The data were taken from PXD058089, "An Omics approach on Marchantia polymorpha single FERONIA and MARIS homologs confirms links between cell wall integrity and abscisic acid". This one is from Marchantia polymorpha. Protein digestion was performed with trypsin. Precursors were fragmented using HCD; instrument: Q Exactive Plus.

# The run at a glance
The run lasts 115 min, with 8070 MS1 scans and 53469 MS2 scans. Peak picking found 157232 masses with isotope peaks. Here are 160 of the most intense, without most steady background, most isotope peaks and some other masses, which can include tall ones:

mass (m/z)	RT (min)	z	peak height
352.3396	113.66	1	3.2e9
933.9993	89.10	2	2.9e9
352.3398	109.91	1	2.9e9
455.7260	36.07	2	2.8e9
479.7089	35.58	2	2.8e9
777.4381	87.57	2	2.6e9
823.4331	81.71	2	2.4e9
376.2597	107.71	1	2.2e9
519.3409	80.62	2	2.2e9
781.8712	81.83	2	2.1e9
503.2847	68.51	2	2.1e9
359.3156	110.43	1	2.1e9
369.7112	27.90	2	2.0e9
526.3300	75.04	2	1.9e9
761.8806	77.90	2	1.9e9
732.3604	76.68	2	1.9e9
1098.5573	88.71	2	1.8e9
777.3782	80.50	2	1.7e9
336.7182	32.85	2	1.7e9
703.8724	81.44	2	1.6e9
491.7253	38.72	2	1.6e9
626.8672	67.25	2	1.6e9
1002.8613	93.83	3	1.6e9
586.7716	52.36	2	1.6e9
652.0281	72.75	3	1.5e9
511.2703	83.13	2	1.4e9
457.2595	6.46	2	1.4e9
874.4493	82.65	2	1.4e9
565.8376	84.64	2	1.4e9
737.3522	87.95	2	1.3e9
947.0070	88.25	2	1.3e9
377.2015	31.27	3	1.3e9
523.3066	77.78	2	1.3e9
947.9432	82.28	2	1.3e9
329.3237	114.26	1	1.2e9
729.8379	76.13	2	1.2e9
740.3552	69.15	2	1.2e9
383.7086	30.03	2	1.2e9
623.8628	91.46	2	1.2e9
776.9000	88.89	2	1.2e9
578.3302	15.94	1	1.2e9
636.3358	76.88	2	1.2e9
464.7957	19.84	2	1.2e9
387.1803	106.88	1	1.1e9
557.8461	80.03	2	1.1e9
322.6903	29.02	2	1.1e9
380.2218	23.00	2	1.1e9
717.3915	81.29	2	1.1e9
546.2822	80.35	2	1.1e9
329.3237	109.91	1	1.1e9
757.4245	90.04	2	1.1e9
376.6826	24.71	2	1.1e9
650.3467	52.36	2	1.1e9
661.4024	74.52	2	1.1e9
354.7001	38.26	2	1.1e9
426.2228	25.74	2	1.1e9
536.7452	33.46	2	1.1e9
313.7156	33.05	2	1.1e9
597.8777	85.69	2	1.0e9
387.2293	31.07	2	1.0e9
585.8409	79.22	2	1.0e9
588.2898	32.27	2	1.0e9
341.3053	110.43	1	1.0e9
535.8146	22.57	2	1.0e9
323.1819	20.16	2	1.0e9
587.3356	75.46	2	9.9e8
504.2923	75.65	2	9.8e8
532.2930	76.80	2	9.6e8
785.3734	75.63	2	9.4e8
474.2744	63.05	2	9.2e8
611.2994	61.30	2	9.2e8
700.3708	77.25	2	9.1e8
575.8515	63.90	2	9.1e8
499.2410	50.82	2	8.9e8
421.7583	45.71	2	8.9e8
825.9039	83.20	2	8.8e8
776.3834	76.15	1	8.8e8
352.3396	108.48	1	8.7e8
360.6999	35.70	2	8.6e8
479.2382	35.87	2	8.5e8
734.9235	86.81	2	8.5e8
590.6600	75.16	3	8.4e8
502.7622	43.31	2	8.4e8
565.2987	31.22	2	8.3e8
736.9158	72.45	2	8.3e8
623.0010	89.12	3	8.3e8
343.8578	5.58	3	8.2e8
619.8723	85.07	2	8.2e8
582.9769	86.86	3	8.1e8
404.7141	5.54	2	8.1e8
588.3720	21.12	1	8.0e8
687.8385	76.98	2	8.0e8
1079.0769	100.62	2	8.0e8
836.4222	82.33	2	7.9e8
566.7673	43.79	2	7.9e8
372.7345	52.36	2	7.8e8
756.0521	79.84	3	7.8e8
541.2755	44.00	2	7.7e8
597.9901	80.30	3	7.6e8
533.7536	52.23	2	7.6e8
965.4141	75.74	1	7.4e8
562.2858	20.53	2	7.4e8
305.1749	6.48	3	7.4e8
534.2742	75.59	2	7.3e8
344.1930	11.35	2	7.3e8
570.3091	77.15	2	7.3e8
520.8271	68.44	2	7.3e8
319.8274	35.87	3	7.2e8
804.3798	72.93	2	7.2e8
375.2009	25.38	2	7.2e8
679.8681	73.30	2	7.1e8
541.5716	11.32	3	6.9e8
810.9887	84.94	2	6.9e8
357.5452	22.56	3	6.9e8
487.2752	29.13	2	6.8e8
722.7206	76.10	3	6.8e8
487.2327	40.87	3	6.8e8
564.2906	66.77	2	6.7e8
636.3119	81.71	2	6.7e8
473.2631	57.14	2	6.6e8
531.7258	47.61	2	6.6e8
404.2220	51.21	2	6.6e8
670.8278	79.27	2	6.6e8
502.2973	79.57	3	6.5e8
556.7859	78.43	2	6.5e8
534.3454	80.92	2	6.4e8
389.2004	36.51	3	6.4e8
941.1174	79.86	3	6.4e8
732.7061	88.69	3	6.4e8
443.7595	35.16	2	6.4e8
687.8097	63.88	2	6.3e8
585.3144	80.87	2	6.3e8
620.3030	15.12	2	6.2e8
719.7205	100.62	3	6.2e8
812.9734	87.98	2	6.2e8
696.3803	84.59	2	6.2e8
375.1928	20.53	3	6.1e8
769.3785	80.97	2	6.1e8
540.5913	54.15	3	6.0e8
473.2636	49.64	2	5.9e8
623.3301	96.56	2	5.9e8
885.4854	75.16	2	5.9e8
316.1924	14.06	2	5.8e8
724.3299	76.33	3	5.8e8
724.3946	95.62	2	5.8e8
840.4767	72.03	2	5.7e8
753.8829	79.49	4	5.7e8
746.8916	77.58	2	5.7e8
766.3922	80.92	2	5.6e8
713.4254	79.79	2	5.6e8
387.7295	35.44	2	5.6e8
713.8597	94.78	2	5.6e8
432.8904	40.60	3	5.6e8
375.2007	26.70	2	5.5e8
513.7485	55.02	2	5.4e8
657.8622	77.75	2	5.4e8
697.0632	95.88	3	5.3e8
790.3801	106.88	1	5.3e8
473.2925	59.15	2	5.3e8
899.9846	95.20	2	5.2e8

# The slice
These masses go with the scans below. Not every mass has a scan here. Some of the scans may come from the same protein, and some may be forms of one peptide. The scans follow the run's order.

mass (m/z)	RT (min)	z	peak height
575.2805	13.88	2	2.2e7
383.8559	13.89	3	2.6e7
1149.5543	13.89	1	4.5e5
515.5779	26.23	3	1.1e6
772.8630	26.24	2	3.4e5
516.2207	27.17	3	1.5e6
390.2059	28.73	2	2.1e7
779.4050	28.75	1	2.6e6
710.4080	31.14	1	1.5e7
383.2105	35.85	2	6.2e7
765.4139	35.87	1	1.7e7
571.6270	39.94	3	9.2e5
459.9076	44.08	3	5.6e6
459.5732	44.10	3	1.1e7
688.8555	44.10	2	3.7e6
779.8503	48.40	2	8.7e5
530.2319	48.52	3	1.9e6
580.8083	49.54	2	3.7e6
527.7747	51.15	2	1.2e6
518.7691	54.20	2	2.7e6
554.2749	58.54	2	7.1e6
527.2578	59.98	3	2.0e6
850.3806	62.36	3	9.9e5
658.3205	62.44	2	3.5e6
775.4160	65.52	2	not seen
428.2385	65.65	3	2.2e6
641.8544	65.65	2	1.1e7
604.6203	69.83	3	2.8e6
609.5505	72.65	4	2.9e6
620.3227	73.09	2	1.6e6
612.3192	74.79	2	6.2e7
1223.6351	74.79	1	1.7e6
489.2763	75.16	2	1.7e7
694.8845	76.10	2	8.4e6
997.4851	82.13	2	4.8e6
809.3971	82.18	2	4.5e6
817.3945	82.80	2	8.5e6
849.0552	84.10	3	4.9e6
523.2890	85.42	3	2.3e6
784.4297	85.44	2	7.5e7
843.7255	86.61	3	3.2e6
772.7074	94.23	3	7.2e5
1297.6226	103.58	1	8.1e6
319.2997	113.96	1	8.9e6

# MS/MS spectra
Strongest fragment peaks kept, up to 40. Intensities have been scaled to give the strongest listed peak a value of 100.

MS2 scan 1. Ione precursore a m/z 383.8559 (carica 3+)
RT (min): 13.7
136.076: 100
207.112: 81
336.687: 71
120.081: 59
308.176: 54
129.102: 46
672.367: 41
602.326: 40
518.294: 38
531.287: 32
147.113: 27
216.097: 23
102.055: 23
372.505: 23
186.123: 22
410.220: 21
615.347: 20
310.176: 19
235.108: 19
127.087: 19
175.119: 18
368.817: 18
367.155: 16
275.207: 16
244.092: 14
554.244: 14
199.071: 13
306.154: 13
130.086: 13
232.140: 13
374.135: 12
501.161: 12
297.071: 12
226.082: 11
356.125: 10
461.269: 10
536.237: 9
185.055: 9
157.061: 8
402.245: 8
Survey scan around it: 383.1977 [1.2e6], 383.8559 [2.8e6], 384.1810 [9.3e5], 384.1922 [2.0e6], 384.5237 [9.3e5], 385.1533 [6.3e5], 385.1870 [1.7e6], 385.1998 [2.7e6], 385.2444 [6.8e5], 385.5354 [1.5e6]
Match: NESFGPGGEKK
Match confidence: high, 99%
Peak identities:
102.055: imm E
120.081: imm F
129.102: y1-H2O
130.086: y1-NH3
147.113: y1
207.112: SF-CO internal
216.097: a2
226.082: b2-H2O
235.108: SF internal
244.092: b2
275.207: y2
308.176: y6²⁺
336.687: y7²⁺
410.220: y8²⁺
461.269: y4
518.294: y5
615.347: y6
672.367: y7

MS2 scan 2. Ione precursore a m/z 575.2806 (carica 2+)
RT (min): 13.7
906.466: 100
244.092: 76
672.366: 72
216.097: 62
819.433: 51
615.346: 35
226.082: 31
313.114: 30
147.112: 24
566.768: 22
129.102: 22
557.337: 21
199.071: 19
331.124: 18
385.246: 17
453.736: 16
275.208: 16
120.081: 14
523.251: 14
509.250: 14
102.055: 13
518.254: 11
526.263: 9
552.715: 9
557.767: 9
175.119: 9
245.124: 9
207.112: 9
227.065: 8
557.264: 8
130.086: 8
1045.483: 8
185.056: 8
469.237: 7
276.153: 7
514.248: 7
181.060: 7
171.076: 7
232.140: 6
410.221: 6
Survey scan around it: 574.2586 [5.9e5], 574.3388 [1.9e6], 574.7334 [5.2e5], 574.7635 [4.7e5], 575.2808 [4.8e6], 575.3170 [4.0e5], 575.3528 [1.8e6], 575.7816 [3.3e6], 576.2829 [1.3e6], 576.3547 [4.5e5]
The same neutral mass as scan 1, at another charge and at about the same time. Shared peaks include that scan's b2, y1, y2, y6, y7 and y8²⁺.
Match: NESFGPGGEKK
Match confidence: high, 99%
Peak identities:
102.055: imm E
120.081: imm F
129.102: y1-H2O
130.086: y1-NH3
147.112: y1
216.097: a2
226.082: b2-H2O
227.065: b2-NH3
244.092: b2
275.208: y2
313.114: b3-H2O
331.124: b3
410.221: y8²⁺
453.736: y9²⁺
469.237: PGGEK internal
509.250: y10-H2O²⁺
518.254: y10²⁺
566.768: parent-NH3²⁺
615.346: y6
672.366: y7
819.433: y8
906.466: y9

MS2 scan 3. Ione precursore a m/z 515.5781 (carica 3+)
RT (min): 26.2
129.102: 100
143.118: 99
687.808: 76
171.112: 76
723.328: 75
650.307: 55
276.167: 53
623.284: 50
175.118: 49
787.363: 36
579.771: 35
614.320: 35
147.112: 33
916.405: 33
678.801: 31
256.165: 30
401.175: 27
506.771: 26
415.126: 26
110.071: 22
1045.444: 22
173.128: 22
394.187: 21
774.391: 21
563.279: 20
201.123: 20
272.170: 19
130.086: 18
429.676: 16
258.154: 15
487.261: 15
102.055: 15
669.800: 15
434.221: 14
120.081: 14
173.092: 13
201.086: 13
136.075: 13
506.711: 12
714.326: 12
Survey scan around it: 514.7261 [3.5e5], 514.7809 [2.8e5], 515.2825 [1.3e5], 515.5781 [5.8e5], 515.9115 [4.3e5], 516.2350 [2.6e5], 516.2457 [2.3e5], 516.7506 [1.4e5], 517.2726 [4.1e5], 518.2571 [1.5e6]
Match: VAESLEEHSSAETR
Match confidence: high, 99%
Peak identities:
102.055: imm E
110.071: imm H
143.118: a2
171.112: b2
173.092: AE-CO internal
173.128: SL-CO internal
175.118: y1
201.086: AE internal
201.123: SL internal
258.154: y2-H2O
276.167: y2
394.187: y7²⁺
563.279: y5
579.771: y10²⁺
623.284: y11²⁺
650.307: y6
678.801: y12-H2O²⁺
687.808: y12²⁺
714.326: y13-H2O²⁺
723.328: y13²⁺
787.363: y7
916.405: y8
1045.444: y9

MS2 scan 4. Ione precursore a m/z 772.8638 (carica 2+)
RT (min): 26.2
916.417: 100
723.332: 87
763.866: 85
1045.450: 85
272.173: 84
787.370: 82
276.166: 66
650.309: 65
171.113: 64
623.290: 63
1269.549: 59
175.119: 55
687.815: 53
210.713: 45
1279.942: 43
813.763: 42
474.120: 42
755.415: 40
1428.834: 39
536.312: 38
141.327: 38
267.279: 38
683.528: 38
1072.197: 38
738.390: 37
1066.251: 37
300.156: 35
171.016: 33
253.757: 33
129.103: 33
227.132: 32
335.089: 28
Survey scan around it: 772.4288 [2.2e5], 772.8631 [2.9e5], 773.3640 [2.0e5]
The same neutral mass as scan 3, at another charge and at about the same time. Recurring here: scan 3's y2, y6, y7, y8, y9, y11²⁺, y12²⁺ and y13²⁺.
Match: VAESLEEHSSAETR
Match confidence: high, 99%
Peak identities:
171.113: b2
175.119: y1
276.166: y2
300.156: b3
623.290: y11²⁺
650.309: y6
687.815: y12²⁺
723.332: y13²⁺
763.866: parent-H2O²⁺
787.370: y7
916.417: y8
1045.450: y9
1269.549: b12

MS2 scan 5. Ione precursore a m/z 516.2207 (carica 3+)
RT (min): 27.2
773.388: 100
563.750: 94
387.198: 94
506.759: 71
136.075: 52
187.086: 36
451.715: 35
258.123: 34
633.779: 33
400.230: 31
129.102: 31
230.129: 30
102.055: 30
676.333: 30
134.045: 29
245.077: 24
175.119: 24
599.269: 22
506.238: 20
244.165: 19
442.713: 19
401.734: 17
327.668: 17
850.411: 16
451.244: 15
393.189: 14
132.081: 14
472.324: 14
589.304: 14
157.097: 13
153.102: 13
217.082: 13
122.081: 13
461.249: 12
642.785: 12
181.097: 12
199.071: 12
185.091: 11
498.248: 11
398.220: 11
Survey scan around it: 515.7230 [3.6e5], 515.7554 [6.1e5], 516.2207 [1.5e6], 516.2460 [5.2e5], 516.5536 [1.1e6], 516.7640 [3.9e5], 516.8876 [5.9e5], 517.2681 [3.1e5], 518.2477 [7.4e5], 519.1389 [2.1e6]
Match: RRPEDMPEDASED
Match confidence: fairly high, 95%
Peak identities:
102.055: imm E
134.045: y1
245.077: y2-H2O
327.668: b5²⁺
393.189: b6²⁺
506.238: b8²⁺
563.750: b9²⁺
599.269: b10²⁺
633.779: b11-H2O²⁺
642.785: b11²⁺

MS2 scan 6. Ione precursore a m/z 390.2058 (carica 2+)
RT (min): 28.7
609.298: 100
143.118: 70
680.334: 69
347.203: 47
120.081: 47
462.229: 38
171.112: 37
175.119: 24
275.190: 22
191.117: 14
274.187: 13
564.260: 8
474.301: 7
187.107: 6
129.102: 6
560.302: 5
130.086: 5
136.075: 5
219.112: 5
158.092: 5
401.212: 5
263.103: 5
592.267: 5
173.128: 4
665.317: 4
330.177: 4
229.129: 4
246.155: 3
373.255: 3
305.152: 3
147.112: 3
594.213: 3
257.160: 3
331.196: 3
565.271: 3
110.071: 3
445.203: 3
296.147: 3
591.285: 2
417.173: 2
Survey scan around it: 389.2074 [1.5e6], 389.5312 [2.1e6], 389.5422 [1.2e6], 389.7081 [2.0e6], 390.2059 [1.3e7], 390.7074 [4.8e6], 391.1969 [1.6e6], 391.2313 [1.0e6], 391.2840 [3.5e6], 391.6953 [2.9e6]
Match: VAFDTAR
Match confidence: high, 99%
Peak identities:
120.081: imm F
143.118: a2
158.092: y1-NH3
171.112: b2
175.119: y1
191.117: AF-CO internal
219.112: AF internal
229.129: y2-NH3
246.155: y2
263.103: FD internal
296.147: y5-H2O²⁺
305.152: y5²⁺
330.177: y3-NH3
347.203: y3
445.203: y4-NH3
462.229: y4
591.285: y5-H2O
592.267: y5-NH3
609.298: y5
680.334: y6

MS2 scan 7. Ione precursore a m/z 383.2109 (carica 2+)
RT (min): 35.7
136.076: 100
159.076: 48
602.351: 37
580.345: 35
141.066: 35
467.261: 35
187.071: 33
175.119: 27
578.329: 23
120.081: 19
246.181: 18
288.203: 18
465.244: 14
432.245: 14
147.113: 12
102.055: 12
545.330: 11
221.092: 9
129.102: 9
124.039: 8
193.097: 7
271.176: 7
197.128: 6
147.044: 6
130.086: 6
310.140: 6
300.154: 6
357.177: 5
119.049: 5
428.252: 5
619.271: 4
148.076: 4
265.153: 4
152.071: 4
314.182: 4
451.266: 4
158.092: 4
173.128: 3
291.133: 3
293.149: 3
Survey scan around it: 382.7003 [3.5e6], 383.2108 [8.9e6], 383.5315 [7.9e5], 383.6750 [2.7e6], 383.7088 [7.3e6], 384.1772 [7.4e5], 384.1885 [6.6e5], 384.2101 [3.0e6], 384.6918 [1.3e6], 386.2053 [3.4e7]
Match: YGLGEVK
Match confidence: high, 98%
Peak identities:
102.055: imm E
129.102: y1-H2O
130.086: y1-NH3
136.076: imm Y
147.113: y1
193.097: a2
221.092: b2
246.181: y2
300.154: LGE internal
357.177: GLGE internal
432.245: y4
545.330: y5
602.351: y6

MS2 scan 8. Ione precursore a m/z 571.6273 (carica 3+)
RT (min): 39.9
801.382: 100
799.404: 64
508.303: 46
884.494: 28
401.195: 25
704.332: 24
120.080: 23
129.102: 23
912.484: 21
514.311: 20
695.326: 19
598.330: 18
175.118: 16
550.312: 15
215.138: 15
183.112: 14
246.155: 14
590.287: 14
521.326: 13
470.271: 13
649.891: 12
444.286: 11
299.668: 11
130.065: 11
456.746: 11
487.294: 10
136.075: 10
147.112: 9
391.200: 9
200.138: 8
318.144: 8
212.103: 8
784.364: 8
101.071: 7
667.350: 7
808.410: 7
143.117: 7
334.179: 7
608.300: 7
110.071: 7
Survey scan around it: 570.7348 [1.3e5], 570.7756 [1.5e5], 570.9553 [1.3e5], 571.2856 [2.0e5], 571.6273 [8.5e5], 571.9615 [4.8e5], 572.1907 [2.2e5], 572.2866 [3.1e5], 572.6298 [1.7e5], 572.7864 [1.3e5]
Match: RVDVQSNIPNGSAEAR
Match confidence: high, 99%
Peak identities:
101.071: imm Q
120.080: b2-NH3²⁺
175.118: y1
212.103: PN internal
246.155: y2
299.668: b5²⁺
334.179: b6-H2O²⁺
391.200: b7-H2O²⁺
401.195: y8²⁺
456.746: b8²⁺
470.271: b4
590.287: y6
598.330: b5
667.350: b6-H2O
704.332: y7
784.364: y8-NH3
799.404: b7
801.382: y8
884.494: a8
912.484: b8

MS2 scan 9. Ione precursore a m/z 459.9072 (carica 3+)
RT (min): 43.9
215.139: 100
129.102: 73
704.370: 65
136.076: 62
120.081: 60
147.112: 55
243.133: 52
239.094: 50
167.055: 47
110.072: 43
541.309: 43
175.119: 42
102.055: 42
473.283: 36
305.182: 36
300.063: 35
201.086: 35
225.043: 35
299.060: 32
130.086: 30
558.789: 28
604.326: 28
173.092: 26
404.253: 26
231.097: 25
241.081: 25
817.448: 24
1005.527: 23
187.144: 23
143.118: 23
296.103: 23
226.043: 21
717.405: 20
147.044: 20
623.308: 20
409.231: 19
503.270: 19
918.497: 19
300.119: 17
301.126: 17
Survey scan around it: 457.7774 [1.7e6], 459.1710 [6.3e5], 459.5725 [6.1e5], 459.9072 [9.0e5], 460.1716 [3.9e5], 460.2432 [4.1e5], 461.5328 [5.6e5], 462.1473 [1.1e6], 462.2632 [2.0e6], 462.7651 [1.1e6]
Match: IEESTLYHVSAK with an M+1 precursor
Match confidence: high, 99%
Peak identities:
102.055: imm E
110.072: imm H
129.102: y1-H2O
130.086: y1-NH3
136.076: imm Y
147.112: y1
215.139: a2
243.133: b2
301.126: YH internal
305.182: y3
404.253: y4
409.231: y7²⁺
503.270: y9²⁺
541.309: y5
558.789: y10-H2O²⁺
623.308: y11-H2O²⁺
704.370: y6
817.448: y7
918.497: y8
1005.527: y9

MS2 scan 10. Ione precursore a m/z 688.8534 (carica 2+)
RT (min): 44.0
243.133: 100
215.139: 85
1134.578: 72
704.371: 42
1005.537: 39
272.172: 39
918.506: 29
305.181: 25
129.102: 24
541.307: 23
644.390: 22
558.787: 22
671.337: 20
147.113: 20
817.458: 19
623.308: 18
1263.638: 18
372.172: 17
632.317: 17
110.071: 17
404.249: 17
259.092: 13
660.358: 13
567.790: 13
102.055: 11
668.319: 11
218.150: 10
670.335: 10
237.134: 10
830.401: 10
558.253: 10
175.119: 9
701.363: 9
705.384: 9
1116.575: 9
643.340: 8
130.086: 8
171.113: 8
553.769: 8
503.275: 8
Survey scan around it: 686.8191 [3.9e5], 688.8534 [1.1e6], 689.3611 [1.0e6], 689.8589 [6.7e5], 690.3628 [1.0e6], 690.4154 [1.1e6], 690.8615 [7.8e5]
Match: IEESTLYHVSAK
Match confidence: high, 99%
Peak identities:
102.055: imm E
110.071: imm H
129.102: y1-H2O
130.086: y1-NH3
147.113: y1
215.139: a2
218.150: y2
237.134: HV internal
243.133: b2
259.092: EE internal
305.181: y3
372.172: b3
404.249: y4
503.275: y9²⁺
541.307: y5
558.787: y10-H2O²⁺
567.790: y10²⁺
623.308: y11-H2O²⁺
632.317: y11²⁺
704.371: y6
817.458: y7
918.506: y8
1005.537: y9
1116.575: y10-H2O
1134.578: y10
1263.638: y11

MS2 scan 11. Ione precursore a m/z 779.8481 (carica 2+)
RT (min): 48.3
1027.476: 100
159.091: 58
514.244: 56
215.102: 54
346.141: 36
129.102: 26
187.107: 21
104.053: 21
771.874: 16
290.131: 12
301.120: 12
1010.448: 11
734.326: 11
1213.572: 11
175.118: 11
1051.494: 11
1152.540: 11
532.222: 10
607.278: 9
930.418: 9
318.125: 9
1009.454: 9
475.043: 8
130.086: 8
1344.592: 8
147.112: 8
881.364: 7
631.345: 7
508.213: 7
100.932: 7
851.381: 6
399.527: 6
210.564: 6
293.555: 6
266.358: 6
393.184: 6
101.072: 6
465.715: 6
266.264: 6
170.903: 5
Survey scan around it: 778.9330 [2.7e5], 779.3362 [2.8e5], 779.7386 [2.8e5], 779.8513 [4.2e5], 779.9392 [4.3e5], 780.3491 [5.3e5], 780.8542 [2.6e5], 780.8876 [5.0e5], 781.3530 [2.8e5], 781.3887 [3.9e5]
Match: DVMWPGTHDSATNK
Match confidence: medium, 75%
Peak identities:
104.053: imm M
129.102: y1-H2O
130.086: y1-NH3
147.112: y1
159.091: imm W
187.107: a2
215.102: b2
290.131: MW-CO internal
318.125: MW internal
346.141: b3
393.184: PGTH internal
465.715: y9²⁺
508.213: PGTHD internal
514.244: y10²⁺
532.222: b4
607.278: y11²⁺
930.418: y9
1009.454: y10-H2O
1010.448: y10-NH3
1027.476: y10
1213.572: y11
1344.592: y12

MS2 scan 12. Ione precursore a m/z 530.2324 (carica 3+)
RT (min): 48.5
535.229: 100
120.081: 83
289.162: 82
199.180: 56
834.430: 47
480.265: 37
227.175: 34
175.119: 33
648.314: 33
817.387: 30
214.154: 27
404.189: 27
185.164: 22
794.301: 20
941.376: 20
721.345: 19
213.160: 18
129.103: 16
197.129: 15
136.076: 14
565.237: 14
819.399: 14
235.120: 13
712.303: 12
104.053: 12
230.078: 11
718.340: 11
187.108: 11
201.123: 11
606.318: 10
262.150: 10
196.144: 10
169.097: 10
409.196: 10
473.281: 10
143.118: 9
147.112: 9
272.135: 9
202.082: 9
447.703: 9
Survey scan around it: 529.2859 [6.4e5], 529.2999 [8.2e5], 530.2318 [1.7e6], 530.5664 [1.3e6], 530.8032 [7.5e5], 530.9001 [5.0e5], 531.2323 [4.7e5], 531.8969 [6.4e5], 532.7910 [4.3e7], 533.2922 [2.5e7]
Match: NDPHESNFLMDNR
Match confidence: high, 99%
Peak identities:
104.053: imm M
120.081: imm F
175.119: y1
202.082: a2
230.078: b2
235.120: PH internal
272.135: y2-NH3
289.162: y2
404.189: y3
535.229: y4
565.237: PHESN internal
648.314: y5
712.303: PHESNF internal
794.301: b7
941.376: b8

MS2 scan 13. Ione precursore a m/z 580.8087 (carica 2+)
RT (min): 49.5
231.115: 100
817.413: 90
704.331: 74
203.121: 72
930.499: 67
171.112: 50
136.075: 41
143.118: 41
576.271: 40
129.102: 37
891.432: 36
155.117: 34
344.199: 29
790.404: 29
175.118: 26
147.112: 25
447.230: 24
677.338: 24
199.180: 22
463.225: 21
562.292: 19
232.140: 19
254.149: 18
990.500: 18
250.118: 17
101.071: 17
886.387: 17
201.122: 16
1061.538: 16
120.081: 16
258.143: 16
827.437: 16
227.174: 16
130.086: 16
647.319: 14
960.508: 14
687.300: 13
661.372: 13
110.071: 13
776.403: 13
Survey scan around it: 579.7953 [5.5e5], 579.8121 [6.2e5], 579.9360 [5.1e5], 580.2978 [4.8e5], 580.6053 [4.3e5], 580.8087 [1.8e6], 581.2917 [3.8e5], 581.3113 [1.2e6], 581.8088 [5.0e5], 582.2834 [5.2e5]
Match: VAVDVM(+15.99)QAVGR
Match confidence: high, 99%
Peak identities:
101.071: imm Q
143.118: a2
171.112: b2
175.118: y1
232.140: y2
677.338: y6
776.403: y7
827.437: y8-CH4SO
891.432: y8
990.500: y9
1061.538: y10
Likely interfering peptide: VMILQESANR [z=2] - b2 231.115, b3 344.199, y4 447.230, y5 576.271, y6 704.331, y7 817.413, y8 930.499

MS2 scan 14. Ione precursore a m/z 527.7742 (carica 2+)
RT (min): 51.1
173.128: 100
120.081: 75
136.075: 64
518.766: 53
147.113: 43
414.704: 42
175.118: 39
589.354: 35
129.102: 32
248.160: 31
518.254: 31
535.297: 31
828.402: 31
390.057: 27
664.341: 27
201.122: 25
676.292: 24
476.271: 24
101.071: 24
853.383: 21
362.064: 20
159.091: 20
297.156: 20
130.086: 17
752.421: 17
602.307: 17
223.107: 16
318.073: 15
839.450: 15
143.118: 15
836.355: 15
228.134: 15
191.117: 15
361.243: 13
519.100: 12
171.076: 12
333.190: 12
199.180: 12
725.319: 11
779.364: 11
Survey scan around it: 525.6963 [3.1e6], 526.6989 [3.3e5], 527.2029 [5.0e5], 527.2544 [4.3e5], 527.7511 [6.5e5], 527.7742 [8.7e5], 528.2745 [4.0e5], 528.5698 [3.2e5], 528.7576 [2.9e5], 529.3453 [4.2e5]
Match: QSSYLDITK
Match confidence: high, 99%
Peak identities:
101.071: a1
129.102: y1-H2O
130.086: y1-NH3
136.075: imm Y
147.113: y1
248.160: y2
361.243: y3
476.271: y4
518.766: parent-H2O²⁺
589.354: y5
676.292: b6-H2O
752.421: y6
839.450: y7

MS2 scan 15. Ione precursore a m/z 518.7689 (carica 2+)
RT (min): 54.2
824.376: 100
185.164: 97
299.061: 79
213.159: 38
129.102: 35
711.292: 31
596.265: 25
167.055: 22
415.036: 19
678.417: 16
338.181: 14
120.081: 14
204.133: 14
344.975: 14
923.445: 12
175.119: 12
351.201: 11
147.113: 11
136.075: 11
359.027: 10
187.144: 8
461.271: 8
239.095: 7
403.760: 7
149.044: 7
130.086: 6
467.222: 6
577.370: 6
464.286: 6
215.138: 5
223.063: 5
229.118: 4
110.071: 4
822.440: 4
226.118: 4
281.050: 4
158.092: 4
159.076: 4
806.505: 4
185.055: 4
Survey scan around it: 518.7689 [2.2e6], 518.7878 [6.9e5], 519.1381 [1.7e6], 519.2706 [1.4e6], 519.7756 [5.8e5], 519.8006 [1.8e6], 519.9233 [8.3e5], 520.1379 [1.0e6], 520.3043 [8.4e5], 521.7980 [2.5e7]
Match: LVLDEEYR
Match confidence: high, 99%
Peak identities:
136.075: imm Y
158.092: y1-NH3
175.119: y1
185.164: a2
213.159: b2
229.118: LD internal
338.181: y2
467.222: y3
596.265: y4
711.292: y5
824.376: y6
923.445: y7

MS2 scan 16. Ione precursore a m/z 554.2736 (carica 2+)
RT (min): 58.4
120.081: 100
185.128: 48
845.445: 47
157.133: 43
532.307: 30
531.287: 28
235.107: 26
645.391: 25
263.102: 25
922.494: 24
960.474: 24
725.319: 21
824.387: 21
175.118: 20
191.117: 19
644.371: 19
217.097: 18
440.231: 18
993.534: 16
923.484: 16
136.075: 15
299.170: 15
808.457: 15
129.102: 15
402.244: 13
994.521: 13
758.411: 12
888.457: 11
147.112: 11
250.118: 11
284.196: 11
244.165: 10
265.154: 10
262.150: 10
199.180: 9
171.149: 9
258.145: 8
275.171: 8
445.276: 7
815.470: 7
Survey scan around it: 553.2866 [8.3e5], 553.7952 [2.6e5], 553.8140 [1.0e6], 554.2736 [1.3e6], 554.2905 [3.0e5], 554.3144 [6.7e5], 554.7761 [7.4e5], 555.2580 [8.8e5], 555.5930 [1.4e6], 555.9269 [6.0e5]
Match: FDSNLENLR
Match confidence: high, 99%
Peak identities:
120.081: imm F
175.118: y1
235.107: a2
263.102: b2
402.244: y3
531.287: y4
644.371: y5
758.411: y6
845.445: y7
960.474: y8
Likely interfering peptide: IANYISGLQK [z=2] - y1 147.112, b2 185.128, y2 275.171, b3 299.170, y4 445.276, y5 532.307, y6 645.391, y7 808.457, y8 922.494, y9 993.534

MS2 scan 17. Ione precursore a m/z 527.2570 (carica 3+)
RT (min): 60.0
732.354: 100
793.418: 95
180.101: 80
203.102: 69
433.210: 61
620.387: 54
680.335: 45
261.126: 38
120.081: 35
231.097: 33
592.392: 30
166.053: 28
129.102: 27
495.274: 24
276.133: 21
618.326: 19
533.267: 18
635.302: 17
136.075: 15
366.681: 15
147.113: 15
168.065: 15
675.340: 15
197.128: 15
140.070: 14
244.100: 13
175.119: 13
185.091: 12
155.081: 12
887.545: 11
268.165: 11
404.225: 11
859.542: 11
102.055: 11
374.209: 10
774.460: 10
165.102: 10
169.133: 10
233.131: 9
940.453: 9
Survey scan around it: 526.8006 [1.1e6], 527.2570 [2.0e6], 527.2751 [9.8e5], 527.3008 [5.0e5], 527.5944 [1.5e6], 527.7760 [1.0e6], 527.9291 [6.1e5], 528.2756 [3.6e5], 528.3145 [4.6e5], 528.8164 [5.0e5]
Match: TEFQKVDPPDFEK
Match confidence: fairly high, 90%
Peak identities:
102.055: imm E
120.081: imm F
129.102: y1-H2O
147.113: y1
203.102: a2
231.097: b2
366.681: y6²⁺
404.225: FQK internal
533.267: EFQK internal
635.302: y5
675.340: y11²⁺
732.354: y6

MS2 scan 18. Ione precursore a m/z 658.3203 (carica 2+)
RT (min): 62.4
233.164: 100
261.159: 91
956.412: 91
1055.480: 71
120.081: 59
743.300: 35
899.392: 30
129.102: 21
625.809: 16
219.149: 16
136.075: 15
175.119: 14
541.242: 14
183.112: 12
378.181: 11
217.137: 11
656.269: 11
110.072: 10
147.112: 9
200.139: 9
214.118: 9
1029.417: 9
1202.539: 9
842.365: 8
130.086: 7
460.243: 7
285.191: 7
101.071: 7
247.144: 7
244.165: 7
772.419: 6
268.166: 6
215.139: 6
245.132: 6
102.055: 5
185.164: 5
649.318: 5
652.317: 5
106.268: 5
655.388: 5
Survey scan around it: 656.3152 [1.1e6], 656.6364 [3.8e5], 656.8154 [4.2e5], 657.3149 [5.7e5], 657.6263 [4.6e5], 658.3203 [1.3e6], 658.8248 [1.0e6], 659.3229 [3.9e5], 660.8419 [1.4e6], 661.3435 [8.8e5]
Match: IFVGGVSDYC(+57.02)AK
Match confidence: high, 99%
Peak identities:
120.081: imm F
129.102: y1-H2O
130.086: y1-NH3
136.075: imm Y
147.112: y1
200.139: y2-H2O
214.118: VGG internal
219.149: FV-CO internal
233.164: a2
247.144: FV internal
261.159: b2
378.181: y3
541.242: y4
649.318: parent-H2O²⁺
656.269: y5
743.300: y6
842.365: y7
899.392: y8
956.412: y9
1055.480: y10
1202.539: y11

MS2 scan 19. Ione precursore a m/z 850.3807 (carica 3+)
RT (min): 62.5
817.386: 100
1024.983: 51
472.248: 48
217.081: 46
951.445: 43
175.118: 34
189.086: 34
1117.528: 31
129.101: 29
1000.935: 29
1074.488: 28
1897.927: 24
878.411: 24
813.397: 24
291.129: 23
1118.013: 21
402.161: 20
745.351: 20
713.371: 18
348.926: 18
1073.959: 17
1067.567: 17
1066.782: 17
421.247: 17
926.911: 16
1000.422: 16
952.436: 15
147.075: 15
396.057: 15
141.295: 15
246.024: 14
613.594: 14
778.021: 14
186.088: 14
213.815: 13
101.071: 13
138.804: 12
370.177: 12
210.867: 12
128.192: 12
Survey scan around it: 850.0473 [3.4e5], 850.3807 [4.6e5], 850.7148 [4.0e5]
Match: no peptide assigned

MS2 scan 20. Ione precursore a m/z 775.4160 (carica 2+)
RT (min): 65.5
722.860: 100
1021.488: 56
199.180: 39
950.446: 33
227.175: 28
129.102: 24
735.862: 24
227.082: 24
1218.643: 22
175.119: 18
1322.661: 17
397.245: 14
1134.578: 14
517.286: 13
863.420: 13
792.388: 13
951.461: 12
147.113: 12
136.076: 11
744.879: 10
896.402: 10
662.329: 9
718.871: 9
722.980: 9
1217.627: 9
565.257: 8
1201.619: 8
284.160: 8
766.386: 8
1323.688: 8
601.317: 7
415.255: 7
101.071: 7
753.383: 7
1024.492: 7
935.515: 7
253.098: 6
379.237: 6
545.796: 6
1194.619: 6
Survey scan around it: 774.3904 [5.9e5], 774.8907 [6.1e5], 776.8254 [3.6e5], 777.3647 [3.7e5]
Match: LLSTIASANISSESR with an M+1 precursor
Match confidence: high, 99%
Peak identities:
175.119: y1
199.180: a2
227.175: b2
397.245: b4-H2O
415.255: b4
565.257: y5
792.388: y7
863.420: y8
950.446: y9
1021.488: y10
1134.578: y11
1217.627: y12-H2O
1322.661: y13

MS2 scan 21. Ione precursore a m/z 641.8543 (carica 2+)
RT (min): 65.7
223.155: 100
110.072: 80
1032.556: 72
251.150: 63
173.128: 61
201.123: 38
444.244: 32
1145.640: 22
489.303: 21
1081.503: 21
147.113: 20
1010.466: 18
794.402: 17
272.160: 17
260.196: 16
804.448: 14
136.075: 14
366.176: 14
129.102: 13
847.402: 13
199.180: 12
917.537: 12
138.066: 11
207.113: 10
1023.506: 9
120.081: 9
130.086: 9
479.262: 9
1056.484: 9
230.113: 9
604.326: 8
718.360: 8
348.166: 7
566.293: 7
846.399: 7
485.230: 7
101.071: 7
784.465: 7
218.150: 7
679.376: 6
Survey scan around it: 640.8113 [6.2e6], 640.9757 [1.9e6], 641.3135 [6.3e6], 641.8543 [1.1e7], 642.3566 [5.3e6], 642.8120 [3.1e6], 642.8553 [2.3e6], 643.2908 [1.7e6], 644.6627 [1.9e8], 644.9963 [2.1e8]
Match: HIDLSIDTQIK
Match confidence: high, 99%
Peak identities:
101.071: imm Q
110.072: imm H
129.102: y1-H2O
130.086: y1-NH3
147.113: y1
173.128: LS-CO internal
201.123: LS internal
223.155: a2
230.113: TQ internal
251.150: b2
260.196: y2
348.166: b3-H2O
366.176: b3
479.262: b4
489.303: y4
566.293: b5
604.326: y5
679.376: b6
794.402: b7
804.448: y7
917.537: y8
1023.506: b9
1032.556: y9
1145.640: y10

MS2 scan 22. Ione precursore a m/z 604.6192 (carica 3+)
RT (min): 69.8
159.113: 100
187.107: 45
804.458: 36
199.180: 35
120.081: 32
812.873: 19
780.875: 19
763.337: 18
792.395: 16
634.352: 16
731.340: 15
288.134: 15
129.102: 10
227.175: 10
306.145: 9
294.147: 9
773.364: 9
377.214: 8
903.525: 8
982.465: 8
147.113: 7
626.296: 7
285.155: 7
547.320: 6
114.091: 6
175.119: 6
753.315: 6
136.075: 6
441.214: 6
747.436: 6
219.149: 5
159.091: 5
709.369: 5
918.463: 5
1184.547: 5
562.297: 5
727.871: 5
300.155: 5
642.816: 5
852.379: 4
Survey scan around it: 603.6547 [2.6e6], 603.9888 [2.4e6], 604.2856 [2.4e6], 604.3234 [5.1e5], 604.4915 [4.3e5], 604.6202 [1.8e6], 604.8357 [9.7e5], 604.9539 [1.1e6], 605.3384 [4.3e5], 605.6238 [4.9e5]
Match: SVVGAADHDSVFGQFM(+15.99)K with an M+1 precursor
Match confidence: high, 99%
Peak identities:
120.081: imm F
129.102: y1-H2O
147.113: y1
159.113: a2
187.107: b2
294.147: y2
377.214: y3-CH4SO
441.214: y3
562.297: y5-CH4SO
626.296: y5
709.369: y6-CH4SO
731.340: y14-CH4SO²⁺
763.337: y14²⁺
773.364: y6
780.875: y15-CH4SO²⁺
812.873: y15²⁺
852.379: b9

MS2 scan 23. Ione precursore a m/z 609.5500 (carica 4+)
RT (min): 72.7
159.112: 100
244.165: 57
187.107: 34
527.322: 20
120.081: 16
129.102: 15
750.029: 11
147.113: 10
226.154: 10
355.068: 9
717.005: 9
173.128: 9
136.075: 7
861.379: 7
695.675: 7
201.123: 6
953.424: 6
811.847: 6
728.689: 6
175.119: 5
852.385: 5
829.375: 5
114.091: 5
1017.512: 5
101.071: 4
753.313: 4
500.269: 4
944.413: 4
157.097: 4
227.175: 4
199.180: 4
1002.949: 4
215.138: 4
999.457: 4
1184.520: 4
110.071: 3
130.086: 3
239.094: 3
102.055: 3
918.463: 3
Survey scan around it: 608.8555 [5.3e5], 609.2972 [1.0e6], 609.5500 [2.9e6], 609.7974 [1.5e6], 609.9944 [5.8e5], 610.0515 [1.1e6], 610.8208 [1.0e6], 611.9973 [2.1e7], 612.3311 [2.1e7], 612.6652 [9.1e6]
Match: SVVGAADHDSVFGQFM(+15.99)KDPSVPK with an M+1 precursor
Match confidence: fairly high, 90%
Peak identities:
101.071: imm Q
110.071: imm H
120.081: imm F
129.102: y1-H2O
130.086: y1-NH3
147.113: y1
157.097: VG internal
159.112: a2
187.107: b2
226.154: y2-H2O
244.165: y2
527.322: y5
717.005: y20³⁺
750.029: y21³⁺
852.385: b9
1002.949: b19²⁺

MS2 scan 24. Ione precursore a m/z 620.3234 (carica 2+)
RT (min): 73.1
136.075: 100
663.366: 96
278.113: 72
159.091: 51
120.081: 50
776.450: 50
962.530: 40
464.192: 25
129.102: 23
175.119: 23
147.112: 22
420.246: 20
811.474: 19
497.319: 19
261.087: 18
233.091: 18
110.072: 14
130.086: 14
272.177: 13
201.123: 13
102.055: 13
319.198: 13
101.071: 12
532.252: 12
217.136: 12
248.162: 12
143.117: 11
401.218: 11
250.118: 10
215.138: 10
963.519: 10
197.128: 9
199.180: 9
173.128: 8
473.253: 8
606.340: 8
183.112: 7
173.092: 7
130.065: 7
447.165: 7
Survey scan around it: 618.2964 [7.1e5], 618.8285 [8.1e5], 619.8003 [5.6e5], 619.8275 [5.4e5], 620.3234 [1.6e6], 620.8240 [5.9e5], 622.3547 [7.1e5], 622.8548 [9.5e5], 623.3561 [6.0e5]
Match: YNWIGSVTATK
Match confidence: high, 99%
Peak identities:
129.102: y1-H2O
130.086: y1-NH3
136.075: imm Y
147.112: y1
159.091: imm W
173.092: TA internal
173.128: VT-CO internal
183.112: VT-H2O internal
201.123: VT internal
248.162: y2
250.118: a2
261.087: b2-NH3
278.113: b2
319.198: y3
420.246: y4
447.165: b3-NH3
464.192: b3
473.253: y9-NH3²⁺
606.340: y6
663.366: y7
776.450: y8
962.530: y9

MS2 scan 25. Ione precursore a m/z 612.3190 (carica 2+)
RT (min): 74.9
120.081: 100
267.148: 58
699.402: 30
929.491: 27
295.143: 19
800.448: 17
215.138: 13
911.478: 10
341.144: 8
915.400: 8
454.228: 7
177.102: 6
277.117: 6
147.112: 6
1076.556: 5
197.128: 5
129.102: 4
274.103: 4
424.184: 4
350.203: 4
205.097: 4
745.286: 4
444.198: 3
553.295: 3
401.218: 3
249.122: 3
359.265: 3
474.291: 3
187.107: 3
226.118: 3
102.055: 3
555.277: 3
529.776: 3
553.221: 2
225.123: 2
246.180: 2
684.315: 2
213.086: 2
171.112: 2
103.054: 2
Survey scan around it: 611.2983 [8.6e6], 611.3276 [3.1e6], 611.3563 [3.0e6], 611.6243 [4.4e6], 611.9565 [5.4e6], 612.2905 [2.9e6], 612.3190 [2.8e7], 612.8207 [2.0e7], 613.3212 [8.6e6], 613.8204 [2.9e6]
Match: FFETPQDIVK
Match confidence: high, 99%
Peak identities:
102.055: imm E
120.081: imm F
129.102: y1-H2O
147.112: y1
226.118: PQ internal
246.180: y2
249.122: FE-CO internal
267.148: a2
277.117: FE internal
295.143: b2
341.144: PQD internal
350.203: y6²⁺
359.265: y3
424.184: b3
454.228: PQDI internal
474.291: y4
529.776: y9-H2O²⁺
553.295: PQDIV internal
699.402: y6
800.448: y7
911.478: y8-H2O
929.491: y8
1076.556: y9

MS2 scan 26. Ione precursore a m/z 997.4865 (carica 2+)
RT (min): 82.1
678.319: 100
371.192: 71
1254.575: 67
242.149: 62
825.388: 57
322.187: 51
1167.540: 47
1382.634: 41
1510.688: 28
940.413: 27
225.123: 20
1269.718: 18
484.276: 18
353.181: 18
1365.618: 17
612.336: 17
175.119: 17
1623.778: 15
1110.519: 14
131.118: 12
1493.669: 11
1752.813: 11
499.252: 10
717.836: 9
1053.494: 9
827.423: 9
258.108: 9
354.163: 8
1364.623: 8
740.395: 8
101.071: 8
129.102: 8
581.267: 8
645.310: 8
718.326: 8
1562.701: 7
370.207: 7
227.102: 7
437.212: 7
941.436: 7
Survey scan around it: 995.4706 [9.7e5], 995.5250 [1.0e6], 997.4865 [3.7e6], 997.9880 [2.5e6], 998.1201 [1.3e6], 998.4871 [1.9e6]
Match: LQELQQSGGLDFPGSDFR
Match confidence: high, 99%
Peak identities:
101.071: imm Q
175.119: y1
225.123: b2-NH3
242.149: b2
258.108: QE internal
322.187: y2
353.181: b3-H2O
354.163: b3-NH3
370.207: LQQ internal
371.192: b3
437.212: y3
484.276: b4
499.252: QELQ internal
581.267: y5
612.336: b5
678.319: y6
740.395: b6
825.388: y7
827.423: b7
940.413: y8
1053.494: y9
1110.519: y10
1167.540: y11
1254.575: y12
1364.623: y13-H2O
1382.634: y13
1493.669: y14-NH3
1510.688: y14
1623.778: y15
1752.813: y16

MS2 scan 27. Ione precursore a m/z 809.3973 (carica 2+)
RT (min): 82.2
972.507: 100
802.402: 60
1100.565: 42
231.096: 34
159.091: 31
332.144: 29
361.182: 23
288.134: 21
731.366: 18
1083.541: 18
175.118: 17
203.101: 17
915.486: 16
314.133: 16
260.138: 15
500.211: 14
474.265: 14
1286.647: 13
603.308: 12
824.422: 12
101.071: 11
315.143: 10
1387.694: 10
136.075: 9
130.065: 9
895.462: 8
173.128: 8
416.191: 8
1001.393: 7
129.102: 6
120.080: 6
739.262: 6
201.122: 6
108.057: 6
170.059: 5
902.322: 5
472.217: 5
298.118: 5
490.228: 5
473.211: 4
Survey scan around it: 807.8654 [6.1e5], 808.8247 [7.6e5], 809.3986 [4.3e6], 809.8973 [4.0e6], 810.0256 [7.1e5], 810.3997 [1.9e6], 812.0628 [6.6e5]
Match: TETWQGIAQEIGER
Match confidence: high, 99%
Peak identities:
101.071: imm Q
159.091: imm W
175.118: y1
203.101: a2
231.096: b2
260.138: TW-CO internal
288.134: TW internal
314.133: b3-H2O
315.143: WQ internal
332.144: b3
361.182: y3
416.191: TWQ internal
473.211: TWQG internal
474.265: y4
500.211: b4-H2O
603.308: y5
731.366: y6
802.402: y7
915.486: y8
972.507: y9
1083.541: y10-NH3
1100.565: y10
1286.647: y11
1387.694: y12

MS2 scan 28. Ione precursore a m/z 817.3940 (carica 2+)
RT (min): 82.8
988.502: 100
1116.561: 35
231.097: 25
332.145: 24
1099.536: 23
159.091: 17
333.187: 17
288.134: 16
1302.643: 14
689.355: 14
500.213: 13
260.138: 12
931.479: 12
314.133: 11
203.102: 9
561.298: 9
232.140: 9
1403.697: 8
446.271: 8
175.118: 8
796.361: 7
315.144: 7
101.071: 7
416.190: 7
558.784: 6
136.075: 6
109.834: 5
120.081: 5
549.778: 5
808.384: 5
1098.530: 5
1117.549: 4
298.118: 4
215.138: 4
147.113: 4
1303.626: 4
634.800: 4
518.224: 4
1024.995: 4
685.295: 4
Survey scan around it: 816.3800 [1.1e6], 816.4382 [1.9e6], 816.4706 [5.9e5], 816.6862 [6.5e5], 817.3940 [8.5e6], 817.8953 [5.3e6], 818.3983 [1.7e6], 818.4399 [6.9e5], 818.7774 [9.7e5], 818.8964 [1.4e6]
Match: TETWQGIEQDITGR
Match confidence: high, 99%
Peak identities:
101.071: imm Q
159.091: imm W
175.118: y1
203.102: a2
215.138: IT internal
231.097: b2
232.140: y2
260.138: TW-CO internal
288.134: TW internal
314.133: b3-H2O
315.144: WQ internal
332.145: b3
333.187: y3
416.190: TWQ internal
446.271: y4
500.213: b4-H2O
518.224: b4
549.778: y10-H2O²⁺
558.784: y10²⁺
561.298: y5
685.295: b6-H2O
689.355: y6
808.384: parent-H2O²⁺
931.479: y8
988.502: y9
1099.536: y10-NH3
1116.561: y10
1302.643: y11
1403.697: y12

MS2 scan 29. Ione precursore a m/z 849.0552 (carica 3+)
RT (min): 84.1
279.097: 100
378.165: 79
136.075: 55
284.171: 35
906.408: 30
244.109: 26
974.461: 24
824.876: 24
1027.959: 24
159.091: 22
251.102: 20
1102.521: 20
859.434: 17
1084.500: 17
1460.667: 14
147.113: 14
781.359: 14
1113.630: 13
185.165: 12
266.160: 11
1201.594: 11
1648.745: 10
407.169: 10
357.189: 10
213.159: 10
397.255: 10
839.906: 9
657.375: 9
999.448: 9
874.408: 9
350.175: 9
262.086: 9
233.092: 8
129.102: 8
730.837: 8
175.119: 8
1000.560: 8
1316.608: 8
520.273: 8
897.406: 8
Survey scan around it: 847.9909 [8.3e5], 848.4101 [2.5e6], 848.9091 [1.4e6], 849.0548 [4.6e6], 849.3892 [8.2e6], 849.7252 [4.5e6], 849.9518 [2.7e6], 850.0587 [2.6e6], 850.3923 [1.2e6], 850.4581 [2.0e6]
Match: YDVLGWYSTGSDVQDSDM(+15.99)LIHK
Match confidence: high, 99%
Peak identities:
129.102: y1-H2O
136.075: imm Y
147.113: y1
159.091: imm W
185.165: VL-CO internal
213.159: VL internal
244.109: GW internal
251.102: a2
266.160: y2-H2O
279.097: b2
284.171: y2
357.189: LGW internal
378.165: b3
397.255: y3
407.169: GWY internal
657.375: y5
730.837: y13²⁺
781.359: y14²⁺
824.876: y15²⁺
859.434: y7
874.408: y16-CH4SO²⁺
897.406: b7
906.408: y16²⁺
974.461: y8
999.448: y17²⁺
1027.959: y18²⁺
1084.500: y19²⁺
1102.521: y9
1201.594: y10
1316.608: y11
1460.667: y13
1648.745: y15

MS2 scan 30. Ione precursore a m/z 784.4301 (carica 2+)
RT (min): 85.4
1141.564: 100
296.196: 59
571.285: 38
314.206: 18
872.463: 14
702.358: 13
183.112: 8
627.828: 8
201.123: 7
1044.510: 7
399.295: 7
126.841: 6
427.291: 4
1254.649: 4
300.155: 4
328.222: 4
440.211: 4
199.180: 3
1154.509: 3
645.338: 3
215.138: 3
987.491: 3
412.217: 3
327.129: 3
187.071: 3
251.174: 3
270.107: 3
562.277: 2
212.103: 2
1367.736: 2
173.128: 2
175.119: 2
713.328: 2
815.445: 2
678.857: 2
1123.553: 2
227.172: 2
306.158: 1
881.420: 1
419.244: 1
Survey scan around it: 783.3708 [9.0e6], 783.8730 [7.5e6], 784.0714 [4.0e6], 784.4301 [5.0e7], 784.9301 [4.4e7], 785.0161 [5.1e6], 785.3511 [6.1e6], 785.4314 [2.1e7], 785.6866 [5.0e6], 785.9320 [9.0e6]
Match: VTLLPGDGIGPEIMR
Match confidence: high, 99%
Peak identities:
173.128: a2
175.119: y1
183.112: b2-H2O
201.123: b2
215.138: TL internal
270.107: PGD internal
296.196: b3-H2O
306.158: y2
314.206: b3
327.129: PGDG internal
328.222: TLL internal
399.295: a4
419.244: y3
427.291: b4
440.211: PGDGI internal
562.277: y11-H2O²⁺
571.285: y11²⁺
627.828: y12²⁺
645.338: y5
702.358: y6
815.445: y7
872.463: y8
987.491: y9
1044.510: y10
1123.553: y11-H2O
1141.564: y11
1254.649: y12
1367.736: y13

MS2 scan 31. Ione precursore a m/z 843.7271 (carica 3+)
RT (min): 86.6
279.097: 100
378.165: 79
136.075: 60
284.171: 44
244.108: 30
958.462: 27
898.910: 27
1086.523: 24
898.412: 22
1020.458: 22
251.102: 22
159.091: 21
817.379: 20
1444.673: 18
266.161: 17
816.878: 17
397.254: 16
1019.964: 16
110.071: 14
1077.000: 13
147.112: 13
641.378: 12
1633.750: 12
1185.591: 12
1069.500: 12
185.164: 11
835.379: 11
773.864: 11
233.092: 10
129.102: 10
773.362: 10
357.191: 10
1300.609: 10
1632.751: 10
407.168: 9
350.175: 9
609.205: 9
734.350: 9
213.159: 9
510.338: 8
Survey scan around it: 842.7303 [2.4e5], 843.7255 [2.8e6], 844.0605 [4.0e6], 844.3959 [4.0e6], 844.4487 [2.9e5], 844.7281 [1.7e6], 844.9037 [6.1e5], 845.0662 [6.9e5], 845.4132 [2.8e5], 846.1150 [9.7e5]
Compared with scan 29, this peptide measures about 15.98 Da lighter. Recurring here: scan 29's b2, b3, y1, y2 and y3. Shifted by that mass: scan 29's y5 to 641.378, y8 to 958.462, y9 to 1086.523, y10 to 1185.591, y11 to 1300.609.
Match: YDVLGWYSTGSDVQDSDMLIHK
Match confidence: high, 99%
Peak identities:
110.071: imm H
129.102: y1-H2O
136.075: imm Y
147.112: y1
159.091: imm W
185.164: VL-CO internal
213.159: VL internal
244.108: GW internal
251.102: a2
266.161: y2-H2O
279.097: b2
284.171: y2
357.191: LGW internal
378.165: b3
397.254: y3
407.168: GWY internal
510.338: y4
641.378: y5
734.350: b6
773.362: y14²⁺
773.864: y14²⁺ iso1
816.878: y15²⁺
817.379: y15²⁺ iso1
898.412: y16²⁺
898.910: y16²⁺ iso1
958.462: y8
1019.964: y18²⁺
1020.458: y18²⁺ iso1
1069.500: y9-NH3
1086.523: y9
1185.591: y10
1300.609: y11
1444.673: y13
1632.751: y15
1633.750: y15 iso1

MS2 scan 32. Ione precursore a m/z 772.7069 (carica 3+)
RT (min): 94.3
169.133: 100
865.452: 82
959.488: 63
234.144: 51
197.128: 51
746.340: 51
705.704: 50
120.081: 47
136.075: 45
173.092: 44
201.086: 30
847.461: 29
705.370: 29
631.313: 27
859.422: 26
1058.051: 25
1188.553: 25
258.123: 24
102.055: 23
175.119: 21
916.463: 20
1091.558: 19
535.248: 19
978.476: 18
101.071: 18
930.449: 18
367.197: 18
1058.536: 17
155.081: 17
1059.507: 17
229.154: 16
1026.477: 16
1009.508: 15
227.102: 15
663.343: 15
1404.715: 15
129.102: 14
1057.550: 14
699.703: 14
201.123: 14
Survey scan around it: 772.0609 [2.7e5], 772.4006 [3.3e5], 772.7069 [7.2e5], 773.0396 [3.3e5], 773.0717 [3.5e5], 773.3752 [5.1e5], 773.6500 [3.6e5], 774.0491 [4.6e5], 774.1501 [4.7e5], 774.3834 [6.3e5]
Match: AWQSSDVQILEEALDQAQER
Match confidence: fairly high, 90%
Peak identities:
101.071: imm Q
102.055: imm E
175.119: y1
258.123: b2
631.313: y5
746.340: y6
859.422: y7
930.449: y8
1059.507: y9
1188.553: y10

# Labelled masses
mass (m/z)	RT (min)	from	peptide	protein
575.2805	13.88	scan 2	NESFGPGGEKK	30S ribosomal protein S21, chloroplastic (A0AAF6BCC3)
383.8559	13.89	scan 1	NESFGPGGEKK	30S ribosomal protein S21, chloroplastic (A0AAF6BCC3)
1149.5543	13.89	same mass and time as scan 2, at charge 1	NESFGPGGEKK	30S ribosomal protein S21, chloroplastic (A0AAF6BCC3)
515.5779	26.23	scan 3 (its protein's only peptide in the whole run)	VAESLEEHSSAETR	Succinate dehydrogenase assembly factor 2, mitochondrial (A0AAF6AXI8) (rests on one peptide)
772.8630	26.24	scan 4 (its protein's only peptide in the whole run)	VAESLEEHSSAETR	Succinate dehydrogenase assembly factor 2, mitochondrial (A0AAF6AXI8) (rests on one peptide)
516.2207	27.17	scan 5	RRPEDMPEDASED	UspA domain-containing protein (A0A176VFB6)
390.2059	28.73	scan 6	VAFDTAR	a variant or close relative of 3-isopropylmalate dehydrogenase (A0A176VGV6)
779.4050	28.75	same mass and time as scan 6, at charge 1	VAFDTAR	a variant or close relative of 3-isopropylmalate dehydrogenase (A0A176VGV6)
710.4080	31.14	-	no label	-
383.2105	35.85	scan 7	YGLGEVK	3-isopropylmalate dehydrogenase (A0A176VGV6)
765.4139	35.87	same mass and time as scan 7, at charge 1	YGLGEVK	3-isopropylmalate dehydrogenase (A0A176VGV6)
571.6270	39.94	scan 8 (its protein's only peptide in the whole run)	RVDVQSNIPNGSAEAR	AAA+ ATPase domain-containing protein (A0A176WA38) (rests on one peptide)
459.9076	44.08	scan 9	IEESTLYHVSAK with an M+1 precursor	GH10 domain-containing protein (A0AAF6BNU0)
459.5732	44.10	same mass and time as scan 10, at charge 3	IEESTLYHVSAK	GH10 domain-containing protein (A0AAF6BNU0)
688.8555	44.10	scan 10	IEESTLYHVSAK	GH10 domain-containing protein (A0AAF6BNU0)
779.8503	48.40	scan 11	DVMWPGTHDSATNK (uncertain)	Phosphatidylinositol-specific phospholipase C X domain-containing protein (A0AAF6BVW3), if the peptide is right
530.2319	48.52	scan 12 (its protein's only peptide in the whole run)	NDPHESNFLMDNR	Uncharacterized protein (A0AAF6AV86) (rests on one peptide)
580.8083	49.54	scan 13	VAVDVM(+15.99)QAVGR	3-isopropylmalate dehydrogenase (A0A176VGV6)
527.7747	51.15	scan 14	QSSYLDITK	Uncharacterized protein (A0A176WLM3)
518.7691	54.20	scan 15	LVLDEEYR	GH10 domain-containing protein (A0AAF6BNU0)
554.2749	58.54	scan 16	FDSNLENLR	Phosphatidylinositol-specific phospholipase C X domain-containing protein (A0AAF6BVW3)
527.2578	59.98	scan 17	TEFQKVDPPDFEK	Phosphatidylinositol-specific phospholipase C X domain-containing protein (A0AAF6BVW3)
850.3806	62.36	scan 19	no label	-
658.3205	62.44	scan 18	IFVGGVSDYC(+57.02)AK	UspA domain-containing protein (A0A176VFB6)
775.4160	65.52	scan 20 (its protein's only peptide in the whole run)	LLSTIASANISSESR with an M+1 precursor	AAA+ ATPase domain-containing protein (A0A176WA38) (rests on one peptide)
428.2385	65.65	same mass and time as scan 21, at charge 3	HIDLSIDTQIK	Uncharacterized protein (A0A176WLM3)
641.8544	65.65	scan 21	HIDLSIDTQIK	Uncharacterized protein (A0A176WLM3)
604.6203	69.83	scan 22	SVVGAADHDSVFGQFM(+15.99)K with an M+1 precursor	Uncharacterized protein (A0A176WLM3)
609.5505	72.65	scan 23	SVVGAADHDSVFGQFM(+15.99)KDPSVPK with an M+1 precursor	Uncharacterized protein (A0A176WLM3)
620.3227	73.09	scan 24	YNWIGSVTATK	GH10 domain-containing protein (A0AAF6BNU0)
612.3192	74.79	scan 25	FFETPQDIVK	30S ribosomal protein S21, chloroplastic (A0AAF6BCC3)
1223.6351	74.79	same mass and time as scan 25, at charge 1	FFETPQDIVK	30S ribosomal protein S21, chloroplastic (A0AAF6BCC3)
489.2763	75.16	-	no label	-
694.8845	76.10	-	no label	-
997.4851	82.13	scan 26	LQELQQSGGLDFPGSDFR	Phosphatidylinositol-specific phospholipase C X domain-containing protein (A0AAF6BVW3)
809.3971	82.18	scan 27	TETWQGIAQEIGER	GH10 domain-containing protein (A0AAF6BNU0)
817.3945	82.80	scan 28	TETWQGIEQDITGR	GH10 domain-containing protein (A0AAF6BNU0)
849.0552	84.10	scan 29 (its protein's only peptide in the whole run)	YDVLGWYSTGSDVQDSDM(+15.99)LIHK	COP9 signalosome complex subunit 6 (A0A176W4C4) (rests on one peptide)
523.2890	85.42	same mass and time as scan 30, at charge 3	VTLLPGDGIGPEIMR	3-isopropylmalate dehydrogenase (A0A176VGV6)
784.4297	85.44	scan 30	VTLLPGDGIGPEIMR	3-isopropylmalate dehydrogenase (A0A176VGV6)
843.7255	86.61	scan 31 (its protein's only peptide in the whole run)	YDVLGWYSTGSDVQDSDMLIHK	COP9 signalosome complex subunit 6 (A0A176W4C4) (rests on one peptide)
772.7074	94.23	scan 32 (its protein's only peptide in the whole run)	AWQSSDVQILEEALDQAQER	Uncharacterized protein (A0A176WQJ9) (rests on one peptide)
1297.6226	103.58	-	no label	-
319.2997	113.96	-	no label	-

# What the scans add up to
- Scans 1, 2 and 25: 2 peptides of 30S ribosomal protein S21, chloroplastic (Mp_4g21580, A0AAF6BCC3). These scans cover residues 127-136 and 154-164 of its 187 residues.
- Scans 5 and 18: 2 peptides of UspA domain-containing protein (AXG93_4129s1030, A0A176VFB6). These scans cover residues 149-160 and 171-183 of its 183 residues.
- Scans 6, 7, 13 and 30: 4 peptides of 3-isopropylmalate dehydrogenase (AXG93_3818s1320, A0A176VGV6) or of its close relatives.
- Scans 8 and 20: 2 peptides of AAA+ ATPase domain-containing protein (AXG93_3893s1160, A0A176WA38). These scans cover residues 195-209 and 1104-1119 of its 1171 residues.
- Scans 9, 10, 15, 24, 27 and 28: 5 peptides of GH10 domain-containing protein (Mp_6g05510, A0AAF6BNU0). These scans cover residues 88-109, 142-152 and 275-300 of its 944 residues.
- Scans 14, 21, 22 and 23: 4 peptides of Uncharacterized protein (AXG93_4280s1090, A0A176WLM3). These scans cover residues 88-110, 124-132 and 219-229 of its 306 residues.
- Scans 16, 17 and 26: 3 peptides of Phosphatidylinositol-specific phospholipase C X domain-containing protein (Mp_7g03830, A0AAF6BVW3). These scans cover residues 18-35, 145-157 and 225-233 of its 337 residues. Scan 11 may belong here too.